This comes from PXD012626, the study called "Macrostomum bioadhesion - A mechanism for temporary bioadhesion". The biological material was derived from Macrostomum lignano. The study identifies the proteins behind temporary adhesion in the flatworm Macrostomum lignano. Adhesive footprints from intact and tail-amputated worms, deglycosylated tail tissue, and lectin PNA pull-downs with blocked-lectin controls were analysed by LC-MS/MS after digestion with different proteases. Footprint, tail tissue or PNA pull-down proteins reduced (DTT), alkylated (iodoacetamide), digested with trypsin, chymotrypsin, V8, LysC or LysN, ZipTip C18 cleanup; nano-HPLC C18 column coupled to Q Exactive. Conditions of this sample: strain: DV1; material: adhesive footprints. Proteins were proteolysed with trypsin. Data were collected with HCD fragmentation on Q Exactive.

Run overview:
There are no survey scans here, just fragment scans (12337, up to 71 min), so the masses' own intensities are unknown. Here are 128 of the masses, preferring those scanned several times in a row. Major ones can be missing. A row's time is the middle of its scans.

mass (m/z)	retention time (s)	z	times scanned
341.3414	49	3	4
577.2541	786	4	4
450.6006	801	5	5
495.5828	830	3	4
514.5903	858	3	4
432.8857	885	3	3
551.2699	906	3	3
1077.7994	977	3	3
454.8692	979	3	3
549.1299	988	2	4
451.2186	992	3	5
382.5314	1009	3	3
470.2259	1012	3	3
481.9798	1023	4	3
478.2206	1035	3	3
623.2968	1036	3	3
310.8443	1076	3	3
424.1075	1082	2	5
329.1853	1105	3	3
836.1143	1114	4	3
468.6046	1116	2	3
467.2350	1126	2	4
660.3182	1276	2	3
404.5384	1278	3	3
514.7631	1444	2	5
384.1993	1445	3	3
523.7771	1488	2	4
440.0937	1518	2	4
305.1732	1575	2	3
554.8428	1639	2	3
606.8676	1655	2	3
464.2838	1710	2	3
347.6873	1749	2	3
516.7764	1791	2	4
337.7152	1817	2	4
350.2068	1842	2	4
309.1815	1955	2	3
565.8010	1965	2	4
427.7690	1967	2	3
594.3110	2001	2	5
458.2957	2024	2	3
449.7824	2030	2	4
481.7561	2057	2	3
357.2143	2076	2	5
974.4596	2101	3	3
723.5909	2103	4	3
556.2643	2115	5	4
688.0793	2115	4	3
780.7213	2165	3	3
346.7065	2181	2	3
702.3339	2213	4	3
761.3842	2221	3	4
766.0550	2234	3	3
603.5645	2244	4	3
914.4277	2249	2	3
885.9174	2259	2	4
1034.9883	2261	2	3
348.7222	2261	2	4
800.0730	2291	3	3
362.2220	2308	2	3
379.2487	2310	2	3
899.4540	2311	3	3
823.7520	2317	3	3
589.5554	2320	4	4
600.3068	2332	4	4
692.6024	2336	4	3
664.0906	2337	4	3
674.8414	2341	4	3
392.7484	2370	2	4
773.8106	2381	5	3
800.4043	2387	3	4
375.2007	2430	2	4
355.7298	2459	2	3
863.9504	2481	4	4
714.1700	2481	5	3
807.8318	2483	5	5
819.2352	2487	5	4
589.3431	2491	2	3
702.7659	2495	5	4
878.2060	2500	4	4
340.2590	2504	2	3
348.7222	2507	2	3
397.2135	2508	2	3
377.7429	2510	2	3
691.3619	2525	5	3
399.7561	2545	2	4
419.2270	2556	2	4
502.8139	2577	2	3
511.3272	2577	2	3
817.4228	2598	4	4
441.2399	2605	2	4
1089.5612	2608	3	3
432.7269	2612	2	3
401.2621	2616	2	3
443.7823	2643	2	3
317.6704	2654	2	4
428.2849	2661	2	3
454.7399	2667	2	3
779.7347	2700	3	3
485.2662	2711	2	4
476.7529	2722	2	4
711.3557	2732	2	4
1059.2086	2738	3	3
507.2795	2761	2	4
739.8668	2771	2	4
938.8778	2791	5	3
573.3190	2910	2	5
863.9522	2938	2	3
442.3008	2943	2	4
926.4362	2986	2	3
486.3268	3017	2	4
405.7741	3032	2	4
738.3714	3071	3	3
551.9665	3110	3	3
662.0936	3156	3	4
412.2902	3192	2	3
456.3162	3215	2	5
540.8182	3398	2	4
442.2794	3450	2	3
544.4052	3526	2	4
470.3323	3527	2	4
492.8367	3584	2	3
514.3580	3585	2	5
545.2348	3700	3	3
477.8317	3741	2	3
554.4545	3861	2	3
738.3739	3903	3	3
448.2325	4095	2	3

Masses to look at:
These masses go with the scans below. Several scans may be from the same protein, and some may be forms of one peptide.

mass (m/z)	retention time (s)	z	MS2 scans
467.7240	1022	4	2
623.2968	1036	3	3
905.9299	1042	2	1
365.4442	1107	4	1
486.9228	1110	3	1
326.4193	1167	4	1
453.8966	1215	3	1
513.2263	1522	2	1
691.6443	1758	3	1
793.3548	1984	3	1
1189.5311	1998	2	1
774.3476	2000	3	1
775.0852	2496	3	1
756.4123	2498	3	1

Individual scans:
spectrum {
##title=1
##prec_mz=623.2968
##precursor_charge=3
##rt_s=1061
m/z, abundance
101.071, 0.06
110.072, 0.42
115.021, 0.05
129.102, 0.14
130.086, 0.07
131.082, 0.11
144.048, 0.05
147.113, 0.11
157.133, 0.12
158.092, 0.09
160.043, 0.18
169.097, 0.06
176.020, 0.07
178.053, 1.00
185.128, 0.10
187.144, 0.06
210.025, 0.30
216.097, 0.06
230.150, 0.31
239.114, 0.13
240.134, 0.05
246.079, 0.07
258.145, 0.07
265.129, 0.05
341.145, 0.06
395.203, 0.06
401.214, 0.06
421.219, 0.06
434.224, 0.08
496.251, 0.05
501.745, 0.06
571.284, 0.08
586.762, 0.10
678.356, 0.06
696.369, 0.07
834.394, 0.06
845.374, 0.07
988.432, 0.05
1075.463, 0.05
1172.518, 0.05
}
Labelled peaks: 101.071 (imm. Q); 110.072 (imm. H); 129.102 (y1-H2O); 130.086 (y1-NH3); 147.113 (y1); 258.145 (y2-H2O); 395.203 (b3); 434.224 (y4); 496.251 (b4); 571.284 (y5); 586.762 (y11^2); 678.356 (b6-H2O); 696.369 (b6); 988.432 (y9); 1075.463 (y10); 1172.518 (y11)
Putative peptide: TVH(cam)TLSPSSDSQHGTEK (weak) / (cam)-TVHTLSPSSDSQHGTEK (very weak)
The fragments leave the site open.

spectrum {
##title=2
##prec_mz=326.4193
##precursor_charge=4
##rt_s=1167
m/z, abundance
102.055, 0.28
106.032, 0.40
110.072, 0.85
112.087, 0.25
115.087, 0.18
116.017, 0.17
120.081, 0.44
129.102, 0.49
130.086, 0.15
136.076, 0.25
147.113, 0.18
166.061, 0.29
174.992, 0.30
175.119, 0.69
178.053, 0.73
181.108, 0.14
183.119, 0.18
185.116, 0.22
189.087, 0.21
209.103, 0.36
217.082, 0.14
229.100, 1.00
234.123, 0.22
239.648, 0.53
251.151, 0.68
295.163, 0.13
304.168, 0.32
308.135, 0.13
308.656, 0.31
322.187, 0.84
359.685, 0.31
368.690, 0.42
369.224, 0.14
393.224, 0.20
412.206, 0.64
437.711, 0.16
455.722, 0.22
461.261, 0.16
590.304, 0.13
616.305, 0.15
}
Labelled peaks: 102.055 (imm. E); 110.072 (imm. H); 112.087 (imm. R-NH3); 120.081 (imm. F); 175.119 (y1); 181.108 (internal HA-CO); 189.087 (internal SE-CO); 209.103 (internal HA); 217.082 (internal SE); 239.648 (y3^2); 251.151 (b2); 295.163 (y4-H2O^2); 304.168 (y4^2); 322.187 (b3); 359.685 (y5-H2O^2); 368.690 (y5^2); 393.224 (b4); 412.206 (y6^2); 455.722 (y7^2); 461.261 (y3-NH3); 590.304 (y4-NH3)
Putative peptide: IHAASSEEFRR (very strong)

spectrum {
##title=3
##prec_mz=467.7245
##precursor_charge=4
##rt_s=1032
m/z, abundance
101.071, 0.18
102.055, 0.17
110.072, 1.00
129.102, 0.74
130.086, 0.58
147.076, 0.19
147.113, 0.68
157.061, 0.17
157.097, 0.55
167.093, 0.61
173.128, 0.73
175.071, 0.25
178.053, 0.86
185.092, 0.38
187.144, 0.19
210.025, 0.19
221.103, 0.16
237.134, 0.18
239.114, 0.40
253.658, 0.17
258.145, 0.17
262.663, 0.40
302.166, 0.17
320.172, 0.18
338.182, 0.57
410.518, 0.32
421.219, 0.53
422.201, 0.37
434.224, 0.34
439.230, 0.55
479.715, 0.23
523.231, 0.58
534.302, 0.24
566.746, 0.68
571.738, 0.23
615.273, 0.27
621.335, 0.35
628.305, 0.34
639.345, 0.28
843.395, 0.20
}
Labelled peaks: 101.071 (imm. Q); 102.055 (imm. E); 110.072 (imm. H); 129.102 (y1-H2O); 130.086 (y1-NH3); 147.076 (internal SS-CO); 147.113 (y1); 157.061 (internal SS-H2O); 157.097 (internal SP-CO); 173.128 (a2); 175.071 (internal SS); 185.092 (internal SP); 221.103 (internal HT-H2O); 237.134 (internal VH); 239.114 (internal HT); 258.145 (y2-H2O); 338.182 (b3); 410.518 (y11^3); 421.219 (b4-H2O); 422.201 (y7^2); 434.224 (y4); 439.230 (b4); 479.715 (y8^2); 523.231 (y9^2); 534.302 (b5-H2O); 566.746 (y10^2); 615.273 (y11^2); 621.335 (b6-H2O); 628.305 (y5); 639.345 (b6); 843.395 (y7)
Putative peptide: TVHTLSPSSDSQH(cam)GTEK (moderate)

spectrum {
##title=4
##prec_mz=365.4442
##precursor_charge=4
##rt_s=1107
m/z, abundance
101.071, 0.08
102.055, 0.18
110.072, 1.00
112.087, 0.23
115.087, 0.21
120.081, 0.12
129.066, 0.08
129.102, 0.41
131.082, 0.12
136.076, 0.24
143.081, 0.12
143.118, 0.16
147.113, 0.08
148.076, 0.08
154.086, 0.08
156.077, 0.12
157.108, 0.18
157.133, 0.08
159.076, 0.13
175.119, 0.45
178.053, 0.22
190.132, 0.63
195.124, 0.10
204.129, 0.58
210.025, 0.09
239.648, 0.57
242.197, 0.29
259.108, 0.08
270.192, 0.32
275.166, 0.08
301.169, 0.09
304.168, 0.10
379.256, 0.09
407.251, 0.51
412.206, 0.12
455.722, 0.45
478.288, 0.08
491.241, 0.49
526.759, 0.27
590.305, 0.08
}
Compared with scan 2, the neutral mass is about 156.10 Da heavier. Shared peaks include that scan's y1, y4^2, y6^2 and y7^2. Shifted by that mass: that scan's b2 to 407.251 (b3 here), b3 to 478.288 (b4 here).
Labelled peaks: 102.055 (imm. E); 110.072 (imm. H); 112.087 (imm. R-NH3); 115.087 (internal AA-CO); 120.081 (imm. F); 131.082 (internal AS-CO); 143.081 (internal AA); 157.108 (y1-H2O); 159.076 (internal AS); 175.119 (y1); 195.124 (b3-H2O^2); 204.129 (b3^2); 239.648 (b4^2); 242.197 (a2); 270.192 (b2); 275.166 (b5^2); 304.168 (y4^2); 379.256 (a3); 407.251 (b3); 412.206 (y6^2); 455.722 (y7^2); 478.288 (b4); 491.241 (b9^2); 526.759 (y9^2); 590.305 (y4-NH3)
Putative peptide: RIHAASSEEFRR (very strong)

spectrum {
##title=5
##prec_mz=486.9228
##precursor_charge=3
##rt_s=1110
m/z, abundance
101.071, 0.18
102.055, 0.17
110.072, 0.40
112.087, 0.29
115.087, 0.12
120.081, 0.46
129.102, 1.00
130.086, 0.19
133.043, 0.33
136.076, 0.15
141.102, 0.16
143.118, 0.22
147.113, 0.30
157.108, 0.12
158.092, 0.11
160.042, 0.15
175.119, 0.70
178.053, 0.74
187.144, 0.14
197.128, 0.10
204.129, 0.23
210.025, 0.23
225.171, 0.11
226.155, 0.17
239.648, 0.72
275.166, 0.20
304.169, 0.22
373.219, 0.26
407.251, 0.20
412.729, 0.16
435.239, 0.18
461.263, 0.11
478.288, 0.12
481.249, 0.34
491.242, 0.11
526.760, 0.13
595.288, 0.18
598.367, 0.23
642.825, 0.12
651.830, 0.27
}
The same neutral mass as scan 4, at another charge and at about the same time. Recurring here: that scan's b3^2, b4, b4^2, b5^2, b9^2, y1, y4^2 and y9^2.
Labelled peaks: 102.055 (imm. E); 110.072 (imm. H); 112.087 (imm. R-NH3); 120.081 (imm. F); 157.108 (y1-H2O); 158.092 (y1-NH3); 175.119 (y1); 204.129 (b3^2); 239.648 (b4^2); 275.166 (b5^2); 304.169 (y4^2); 407.251 (b3); 461.263 (b4-NH3); 478.288 (b4); 481.249 (precursor-NH3^3); 491.242 (b9^2); 526.760 (y9^2); 595.288 (y10^2); 642.825 (b11^2); 651.830 (y11^2)
Putative peptide: RIHAASSEEFRR (very strong)

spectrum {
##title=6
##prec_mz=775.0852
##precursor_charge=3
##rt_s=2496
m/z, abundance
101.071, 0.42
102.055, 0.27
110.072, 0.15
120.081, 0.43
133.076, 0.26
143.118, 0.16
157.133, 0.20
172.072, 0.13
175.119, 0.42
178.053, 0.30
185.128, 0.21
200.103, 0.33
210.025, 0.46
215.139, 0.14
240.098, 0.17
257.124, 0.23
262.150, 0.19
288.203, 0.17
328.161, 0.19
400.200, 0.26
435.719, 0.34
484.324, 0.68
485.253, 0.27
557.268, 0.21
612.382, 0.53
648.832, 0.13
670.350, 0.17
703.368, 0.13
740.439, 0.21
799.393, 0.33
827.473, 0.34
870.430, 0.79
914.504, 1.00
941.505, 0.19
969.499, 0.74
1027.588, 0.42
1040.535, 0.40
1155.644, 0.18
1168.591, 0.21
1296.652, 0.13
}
Labelled peaks: 101.071 (imm. Q); 102.055 (imm. E); 175.119 (y1); 200.103 (internal AQ); 257.124 (internal QQ); 288.203 (y2); 328.161 (internal AQQ); 400.200 (b6^2); 435.719 (b7^2); 484.324 (y4); 485.253 (b8^2); 557.268 (b4); 612.382 (y6); 648.832 (b11^2); 670.350 (b5); 740.439 (y7); 799.393 (b6); 827.473 (y8); 870.430 (b7); 914.504 (y9); 941.505 (y18^2); 969.499 (b8); 1027.588 (y10); 1040.535 (b9); 1155.644 (y11); 1168.591 (b10); 1296.652 (b11)
Putative peptide: (cam)-RVEDIEAVAQQISSQGAPVLR (weak) / RVE(cam)DIEAVAQQISSQGAPVLR (very weak) / RVED(cam)IEAVAQQISSQGAPVLR (very weak)
The fragments leave the site open.

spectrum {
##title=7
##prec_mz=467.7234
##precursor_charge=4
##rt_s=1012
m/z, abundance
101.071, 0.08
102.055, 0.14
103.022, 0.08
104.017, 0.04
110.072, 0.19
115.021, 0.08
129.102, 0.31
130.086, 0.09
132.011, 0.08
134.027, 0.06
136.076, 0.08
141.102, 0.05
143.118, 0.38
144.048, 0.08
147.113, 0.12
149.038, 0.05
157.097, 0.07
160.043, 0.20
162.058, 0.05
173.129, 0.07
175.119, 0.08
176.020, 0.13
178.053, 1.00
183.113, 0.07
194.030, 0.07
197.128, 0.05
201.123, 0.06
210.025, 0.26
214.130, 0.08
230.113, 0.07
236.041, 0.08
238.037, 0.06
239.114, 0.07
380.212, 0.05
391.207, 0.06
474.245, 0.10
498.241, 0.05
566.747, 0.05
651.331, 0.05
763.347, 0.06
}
Labelled peaks: 101.071 (imm. Q); 102.055 (imm. E); 110.072 (imm. H); 129.102 (y1-H2O); 130.086 (y1-NH3); 147.113 (y1); 173.129 (a2); 183.113 (b2-H2O); 201.123 (b2); 566.747 (y10^2)
Putative peptide: TVHTLSPSSDSQH(cam)GTEK (very weak)

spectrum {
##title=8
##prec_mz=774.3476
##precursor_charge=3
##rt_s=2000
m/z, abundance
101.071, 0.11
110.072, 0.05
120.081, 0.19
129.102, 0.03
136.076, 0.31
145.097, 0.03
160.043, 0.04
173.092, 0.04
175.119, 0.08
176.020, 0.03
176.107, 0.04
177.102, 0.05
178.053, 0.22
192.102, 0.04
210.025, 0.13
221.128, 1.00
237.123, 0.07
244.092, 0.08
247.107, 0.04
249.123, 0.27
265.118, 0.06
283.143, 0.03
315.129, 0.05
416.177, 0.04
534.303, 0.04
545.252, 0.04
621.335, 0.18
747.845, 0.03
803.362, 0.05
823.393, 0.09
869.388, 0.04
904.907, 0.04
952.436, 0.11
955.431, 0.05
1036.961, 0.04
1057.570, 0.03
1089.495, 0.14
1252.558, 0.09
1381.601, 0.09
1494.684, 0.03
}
Labelled peaks: 101.071 (imm. Q); 110.072 (imm. H); 120.081 (imm. F); 136.076 (imm. Y); 145.097 (internal TA-CO); 173.092 (internal TA); 175.119 (y1); 221.128 (a2); 237.123 (internal YT-CO); 244.092 (internal DQ); 247.107 (internal YT-H2O); 249.123 (b2); 265.118 (internal YT); 315.129 (internal ADQ); 416.177 (internal TADQ); 534.303 (y4); 545.252 (y9^2); 621.335 (y5); 747.845 (y12^2); 803.362 (y13-NH3^2); 823.393 (y7); 869.388 (y14^2); 904.907 (y15^2); 952.436 (y8); 955.431 (y16^2); 1036.961 (y17^2); 1089.495 (y9); 1252.558 (y10); 1381.601 (y11); 1494.684 (y12)
Putative peptide: TFYTADQIEYHESDSPVYR (very strong)

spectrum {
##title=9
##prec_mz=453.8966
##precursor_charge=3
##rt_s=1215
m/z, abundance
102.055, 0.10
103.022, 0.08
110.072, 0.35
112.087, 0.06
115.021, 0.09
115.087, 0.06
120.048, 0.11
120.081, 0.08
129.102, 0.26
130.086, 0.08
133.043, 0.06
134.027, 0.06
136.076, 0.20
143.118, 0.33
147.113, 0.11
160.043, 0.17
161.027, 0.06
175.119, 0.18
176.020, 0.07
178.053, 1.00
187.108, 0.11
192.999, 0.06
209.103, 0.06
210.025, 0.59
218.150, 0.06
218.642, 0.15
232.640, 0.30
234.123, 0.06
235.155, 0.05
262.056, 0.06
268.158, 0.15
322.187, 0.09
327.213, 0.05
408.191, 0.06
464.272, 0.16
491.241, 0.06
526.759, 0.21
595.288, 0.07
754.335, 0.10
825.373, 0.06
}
Labelled peaks: 102.055 (imm. E); 110.072 (imm. H); 112.087 (imm. R-NH3); 120.081 (imm. F); 175.119 (y1); 232.640 (b3^2); 268.158 (b4^2); 322.187 (y2); 327.213 (b2); 464.272 (b3); 754.335 (y6); 825.373 (y7)
Putative peptide: (cam)-RIHAASSEEFR (weak) / RIH(cam)AASSEEFR (very weak)
The fragments leave the site open.

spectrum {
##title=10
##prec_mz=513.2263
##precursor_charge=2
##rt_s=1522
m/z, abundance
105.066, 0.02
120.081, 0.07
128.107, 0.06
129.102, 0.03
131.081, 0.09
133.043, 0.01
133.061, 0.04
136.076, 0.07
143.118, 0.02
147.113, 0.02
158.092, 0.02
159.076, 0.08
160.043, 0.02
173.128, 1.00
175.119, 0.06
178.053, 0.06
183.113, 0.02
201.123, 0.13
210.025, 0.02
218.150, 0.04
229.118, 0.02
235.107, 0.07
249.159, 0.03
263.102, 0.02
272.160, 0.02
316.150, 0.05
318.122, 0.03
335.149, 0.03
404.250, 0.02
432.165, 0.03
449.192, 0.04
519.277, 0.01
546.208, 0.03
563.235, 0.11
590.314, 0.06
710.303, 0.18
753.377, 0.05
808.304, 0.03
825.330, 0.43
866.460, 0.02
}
Labelled peaks: 120.081 (imm. F); 133.043 (imm. C(cam)); 158.092 (y1-NH3); 173.128 (a2); 175.119 (y1); 183.113 (b2-H2O); 201.123 (b2); 229.118 (internal ID); 235.107 (internal DF-CO); 263.102 (internal DF); 316.150 (b3); 318.122 (y2-NH3); 335.149 (y2); 432.165 (y3-NH3); 449.192 (y3); 546.208 (y4-NH3); 563.235 (y4); 710.303 (y5); 808.304 (y6-NH3); 825.330 (y6)
Putative peptide: SIDFNNC(cam)R (very strong)
Another precursor seems to contribute: SALYADSVAK/2 at m/z 512.77, with 147.113 (y1); 159.076 (b2); 218.150 (y2); 272.160 (b3); 404.250 (y4); 519.277 (y5); 590.314 (y6); 753.377 (y7); 866.460 (y8)

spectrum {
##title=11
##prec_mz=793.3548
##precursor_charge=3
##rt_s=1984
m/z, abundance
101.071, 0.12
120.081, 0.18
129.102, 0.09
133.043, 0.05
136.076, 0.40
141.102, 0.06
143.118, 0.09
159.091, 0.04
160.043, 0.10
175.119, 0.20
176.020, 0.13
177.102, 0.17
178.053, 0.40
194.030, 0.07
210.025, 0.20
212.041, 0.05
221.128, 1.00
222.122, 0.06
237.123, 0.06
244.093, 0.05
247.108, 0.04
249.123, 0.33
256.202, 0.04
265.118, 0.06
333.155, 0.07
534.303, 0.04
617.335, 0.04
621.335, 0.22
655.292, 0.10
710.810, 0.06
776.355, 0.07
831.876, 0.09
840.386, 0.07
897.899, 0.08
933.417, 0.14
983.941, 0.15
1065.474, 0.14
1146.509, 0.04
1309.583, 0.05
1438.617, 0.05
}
Relative to scan 8, this peptide measures about 57.02 Da heavier. The peaks in common include that scan's b2, y1, y4 and y5. Moved by the same mass, divided by the ion's charge: scan 8's y9 to 1146.509, y10 to 1309.583, y11 to 1438.617, y12^2 to 776.355, y14^2 to 897.899.
Labelled peaks: 101.071 (imm. Q); 120.081 (imm. F); 136.076 (imm. Y); 175.119 (y1); 221.128 (a2); 237.123 (internal YT-CO); 244.093 (internal DQ); 247.108 (internal YT-H2O); 249.123 (b2); 265.118 (internal YT); 534.303 (y4); 621.335 (y5); 655.292 (y10^2); 710.810 (y11-H2O^2); 776.355 (y12^2); 831.876 (y13-NH3^2); 840.386 (y13^2); 897.899 (y14^2); 933.417 (y15^2); 983.941 (y16^2); 1065.474 (y17^2); 1146.509 (y9); 1309.583 (y10); 1438.617 (y11)
Putative peptide: TFYTADQIEYH(cam)ESDSPVYR (weak) / TFYTADQIEYHE(cam)SDSPVYR (very weak) / TFYTADQIEYHESD(cam)SPVYR (very weak)
The fragments leave the site open.

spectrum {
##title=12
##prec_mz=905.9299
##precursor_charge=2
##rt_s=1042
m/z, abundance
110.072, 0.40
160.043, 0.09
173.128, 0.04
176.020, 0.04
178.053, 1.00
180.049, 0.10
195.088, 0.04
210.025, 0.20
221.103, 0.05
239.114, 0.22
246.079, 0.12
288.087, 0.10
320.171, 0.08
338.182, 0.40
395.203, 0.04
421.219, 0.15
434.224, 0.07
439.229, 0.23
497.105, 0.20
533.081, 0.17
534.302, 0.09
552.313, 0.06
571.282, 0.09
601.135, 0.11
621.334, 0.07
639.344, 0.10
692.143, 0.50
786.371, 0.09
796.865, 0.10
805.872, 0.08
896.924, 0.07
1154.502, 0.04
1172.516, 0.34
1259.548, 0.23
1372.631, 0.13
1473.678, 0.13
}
Labelled peaks: 110.072 (imm. H); 173.128 (a2); 195.088 (internal HG); 221.103 (internal HT-H2O); 239.114 (internal HT); 320.171 (b3-H2O); 338.182 (b3); 421.219 (b4-H2O); 434.224 (y4); 439.229 (b4); 534.302 (b5-H2O); 552.313 (b5); 571.282 (y5); 621.334 (b6-H2O); 639.344 (b6); 786.371 (y7); 796.865 (y15-H2O^2); 805.872 (y15^2); 896.924 (precursor-H2O^2); 1154.502 (y11-H2O); 1172.516 (y11); 1259.548 (y12); 1372.631 (y13); 1473.678 (y14)
Putative peptide: TVHTLSPSSDSQHGTEK (very strong)

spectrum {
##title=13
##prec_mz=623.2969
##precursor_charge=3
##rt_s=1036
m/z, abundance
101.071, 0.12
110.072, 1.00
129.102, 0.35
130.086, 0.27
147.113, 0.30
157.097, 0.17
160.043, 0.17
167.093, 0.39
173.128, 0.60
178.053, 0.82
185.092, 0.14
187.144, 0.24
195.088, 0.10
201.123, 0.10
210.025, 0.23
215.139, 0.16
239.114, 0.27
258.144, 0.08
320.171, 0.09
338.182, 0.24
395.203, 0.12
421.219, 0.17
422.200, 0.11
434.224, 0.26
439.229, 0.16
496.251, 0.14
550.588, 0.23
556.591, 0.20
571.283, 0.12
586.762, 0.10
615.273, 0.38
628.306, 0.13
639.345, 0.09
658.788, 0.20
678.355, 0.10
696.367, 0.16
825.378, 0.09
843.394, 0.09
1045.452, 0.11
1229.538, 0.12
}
Compared with scan 12, this peptide measures about 57.02 Da heavier. Shared peaks include that scan's b3, b4, b6 and y4. Moved by the same mass: scan 12's y5 to 628.306, y7 to 843.394, y11 to 1229.538.
Labelled peaks: 101.071 (imm. Q); 110.072 (imm. H); 129.102 (y1-H2O); 130.086 (y1-NH3); 147.113 (y1); 157.097 (internal SP-CO); 173.128 (a2); 185.092 (internal SP); 187.144 (internal TL-CO); 201.123 (b2); 215.139 (internal TL); 239.114 (internal HT); 258.144 (y2-H2O); 338.182 (b3); 421.219 (b4-H2O); 422.200 (y7^2); 434.224 (y4); 439.229 (b4); 556.591 (y15^3); 615.273 (y11^2); 628.306 (y5); 639.345 (b6); 658.788 (y12^2); 825.378 (y7-H2O); 843.394 (y7); 1045.452 (y9); 1229.538 (y11)
Putative peptide: TVHTLSPSSDSQH(cam)GTEK (moderate)

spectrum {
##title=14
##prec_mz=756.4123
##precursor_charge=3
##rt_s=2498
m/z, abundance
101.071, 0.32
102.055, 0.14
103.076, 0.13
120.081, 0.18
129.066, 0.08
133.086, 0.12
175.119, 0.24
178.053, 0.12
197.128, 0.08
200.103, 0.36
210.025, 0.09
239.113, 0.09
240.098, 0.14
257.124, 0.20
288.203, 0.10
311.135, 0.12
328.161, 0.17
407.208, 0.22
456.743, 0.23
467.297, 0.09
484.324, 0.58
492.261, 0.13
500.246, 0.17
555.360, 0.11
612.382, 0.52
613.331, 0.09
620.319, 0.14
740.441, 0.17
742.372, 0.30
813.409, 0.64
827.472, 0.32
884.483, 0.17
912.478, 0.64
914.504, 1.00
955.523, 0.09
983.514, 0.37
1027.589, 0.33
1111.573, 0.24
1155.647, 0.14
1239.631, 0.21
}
Labelled peaks: 101.071 (imm. Q); 102.055 (imm. E); 120.081 (b2-NH3^2); 129.066 (internal GA); 175.119 (y1); 197.128 (internal PV); 200.103 (internal AQ); 257.124 (internal QQ); 288.203 (y2); 328.161 (internal AQQ); 407.208 (b7^2); 456.743 (b8^2); 467.297 (y4-NH3); 484.324 (y4); 492.261 (b9^2); 500.246 (b4); 555.360 (y5); 612.382 (y6); 613.331 (b5); 620.319 (b11^2); 740.441 (y7); 742.372 (b6); 813.409 (b7); 827.472 (y8); 884.483 (a8); 912.478 (b8); 914.504 (y9); 955.523 (a9); 983.514 (b9); 1027.589 (y10); 1111.573 (b10); 1155.647 (y11); 1239.631 (b11)
Putative peptide: RVEDIEAVAQQISSQGAPVLR selected as M+1 (very strong)

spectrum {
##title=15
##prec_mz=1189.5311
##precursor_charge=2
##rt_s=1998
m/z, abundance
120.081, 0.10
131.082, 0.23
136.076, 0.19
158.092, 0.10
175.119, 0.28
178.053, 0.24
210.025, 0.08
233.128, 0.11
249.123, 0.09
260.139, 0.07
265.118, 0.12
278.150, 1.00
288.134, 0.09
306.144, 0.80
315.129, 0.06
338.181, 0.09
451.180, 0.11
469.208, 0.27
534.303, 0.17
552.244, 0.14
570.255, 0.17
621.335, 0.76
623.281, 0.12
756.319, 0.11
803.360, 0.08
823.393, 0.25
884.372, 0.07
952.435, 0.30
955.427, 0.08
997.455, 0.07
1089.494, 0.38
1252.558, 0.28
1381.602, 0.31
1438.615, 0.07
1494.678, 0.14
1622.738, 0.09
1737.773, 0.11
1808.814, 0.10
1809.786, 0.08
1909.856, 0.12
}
Compared with scan 8, the neutral mass is about 57.03 Da heavier. The peaks in common include scan 8's y5, y7, y8, y9, y10, y11, y12 and y16^2. Moved by the same mass: scan 8's b2 to 306.144.
Labelled peaks: 120.081 (imm. F); 131.082 (a1); 136.076 (imm. Y); 158.092 (y1-NH3); 175.119 (y1); 265.118 (internal YT); 278.150 (a2); 288.134 (b2-H2O); 306.144 (b2); 315.129 (internal ADQ); 338.181 (y2); 451.180 (internal YTAD); 469.208 (b3); 534.303 (y4); 552.244 (b4-H2O); 570.255 (b4); 621.335 (y5); 623.281 (b5-H2O); 756.319 (b6); 803.360 (y13-NH3^2); 823.393 (y7); 884.372 (b7); 952.435 (y8); 955.427 (y16^2); 997.455 (b8); 1089.494 (y9); 1252.558 (y10); 1381.602 (y11); 1494.678 (y12); 1622.738 (y13); 1737.773 (y14); 1808.814 (y15); 1909.856 (y16)
Putative peptide: (cam)-TFYTADQIEYHESDSPVYR (moderate)

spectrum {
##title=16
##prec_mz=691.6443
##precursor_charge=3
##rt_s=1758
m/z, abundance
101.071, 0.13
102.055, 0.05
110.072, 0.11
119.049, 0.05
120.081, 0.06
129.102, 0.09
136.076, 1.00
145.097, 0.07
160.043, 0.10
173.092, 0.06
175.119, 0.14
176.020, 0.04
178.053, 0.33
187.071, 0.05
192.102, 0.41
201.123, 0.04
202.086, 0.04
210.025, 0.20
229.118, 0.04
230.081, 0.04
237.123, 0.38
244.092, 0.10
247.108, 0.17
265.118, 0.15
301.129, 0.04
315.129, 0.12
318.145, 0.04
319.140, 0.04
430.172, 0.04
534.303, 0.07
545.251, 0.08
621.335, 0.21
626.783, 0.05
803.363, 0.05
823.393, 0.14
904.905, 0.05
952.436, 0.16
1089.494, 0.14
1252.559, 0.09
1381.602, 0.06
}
Relative to scan 8, the neutral mass is about 248.11 Da lighter. Recurring here: that scan's y5, y7, y8, y9, y9^2, y10, y11 and y15^2.
Labelled peaks: 101.071 (imm. Q); 102.055 (imm. E); 110.072 (imm. H); 136.076 (imm. Y); 145.097 (internal TA-CO); 173.092 (internal TA); 175.119 (y1); 187.071 (internal AD); 237.123 (a2); 244.092 (internal DQ); 247.108 (b2-H2O); 265.118 (b2); 301.129 (internal YH); 315.129 (internal ADQ); 318.145 (b3-H2O); 430.172 (internal EYH); 534.303 (y4); 545.251 (y9^2); 621.335 (y5); 626.783 (y10^2); 803.363 (b7-H2O); 823.393 (y7); 904.905 (y15^2); 952.436 (y8); 1089.494 (y9); 1252.559 (y10); 1381.602 (y11)
Putative peptide: YTADQIEYHESDSPVYR (very strong)

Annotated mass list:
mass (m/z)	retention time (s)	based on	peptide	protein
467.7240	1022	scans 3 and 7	TVHTLSPSSDSQH(cam)GTEK (uncertain)	VWFD domain-containing protein (A0A267G4B8), if the peptide is right
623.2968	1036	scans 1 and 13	TVHTLSPSSDSQH(cam)GTEK (uncertain)	VWFD domain-containing protein (A0A267G4B8), if the peptide is right
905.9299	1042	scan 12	TVHTLSPSSDSQHGTEK	VWFD domain-containing protein (A0A267G4B8)
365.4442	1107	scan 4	RIHAASSEEFRR	VWFD domain-containing protein (A0A267G4B8)
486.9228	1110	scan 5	RIHAASSEEFRR	VWFD domain-containing protein (A0A267G4B8)
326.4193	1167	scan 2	IHAASSEEFRR	VWFD domain-containing protein (A0A267G4B8)
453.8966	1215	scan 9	(cam)-RIHAASSEEFR (uncertain)	VWFD domain-containing protein (A0A267G4B8), if the peptide is right
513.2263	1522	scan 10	SIDFNNC(cam)R	VWFD domain-containing protein (A0A267G4B8)
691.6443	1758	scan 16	YTADQIEYHESDSPVYR	VWFD domain-containing protein (A0A267G4B8)
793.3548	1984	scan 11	TFYTADQIEYH(cam)ESDSPVYR (uncertain)	VWFD domain-containing protein (A0A267G4B8), if the peptide is right
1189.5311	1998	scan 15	(cam)-TFYTADQIEYHESDSPVYR (uncertain)	VWFD domain-containing protein (A0A267G4B8), if the peptide is right
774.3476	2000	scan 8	TFYTADQIEYHESDSPVYR	VWFD domain-containing protein (A0A267G4B8)
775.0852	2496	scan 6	(cam)-RVEDIEAVAQQISSQGAPVLR (only a guess)	VWFD domain-containing protein (A0A267G4B8), if the peptide is right
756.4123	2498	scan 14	RVEDIEAVAQQISSQGAPVLR selected as M+1	VWFD domain-containing protein (A0A267G4B8)

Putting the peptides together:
- Scans 2, 4, 5, 8, 10, 12, 14 and 16: 7 peptides of VWFD domain-containing protein (BOX15_Mlig008746g5, A0A267G4B8). These scans cover residues 254-272, 276-283, 346-362, 449-469 and 600-611 of its 2152 residues. Scans 1, 3, 6, 7, 9, 11, 13 and 15 may belong here too.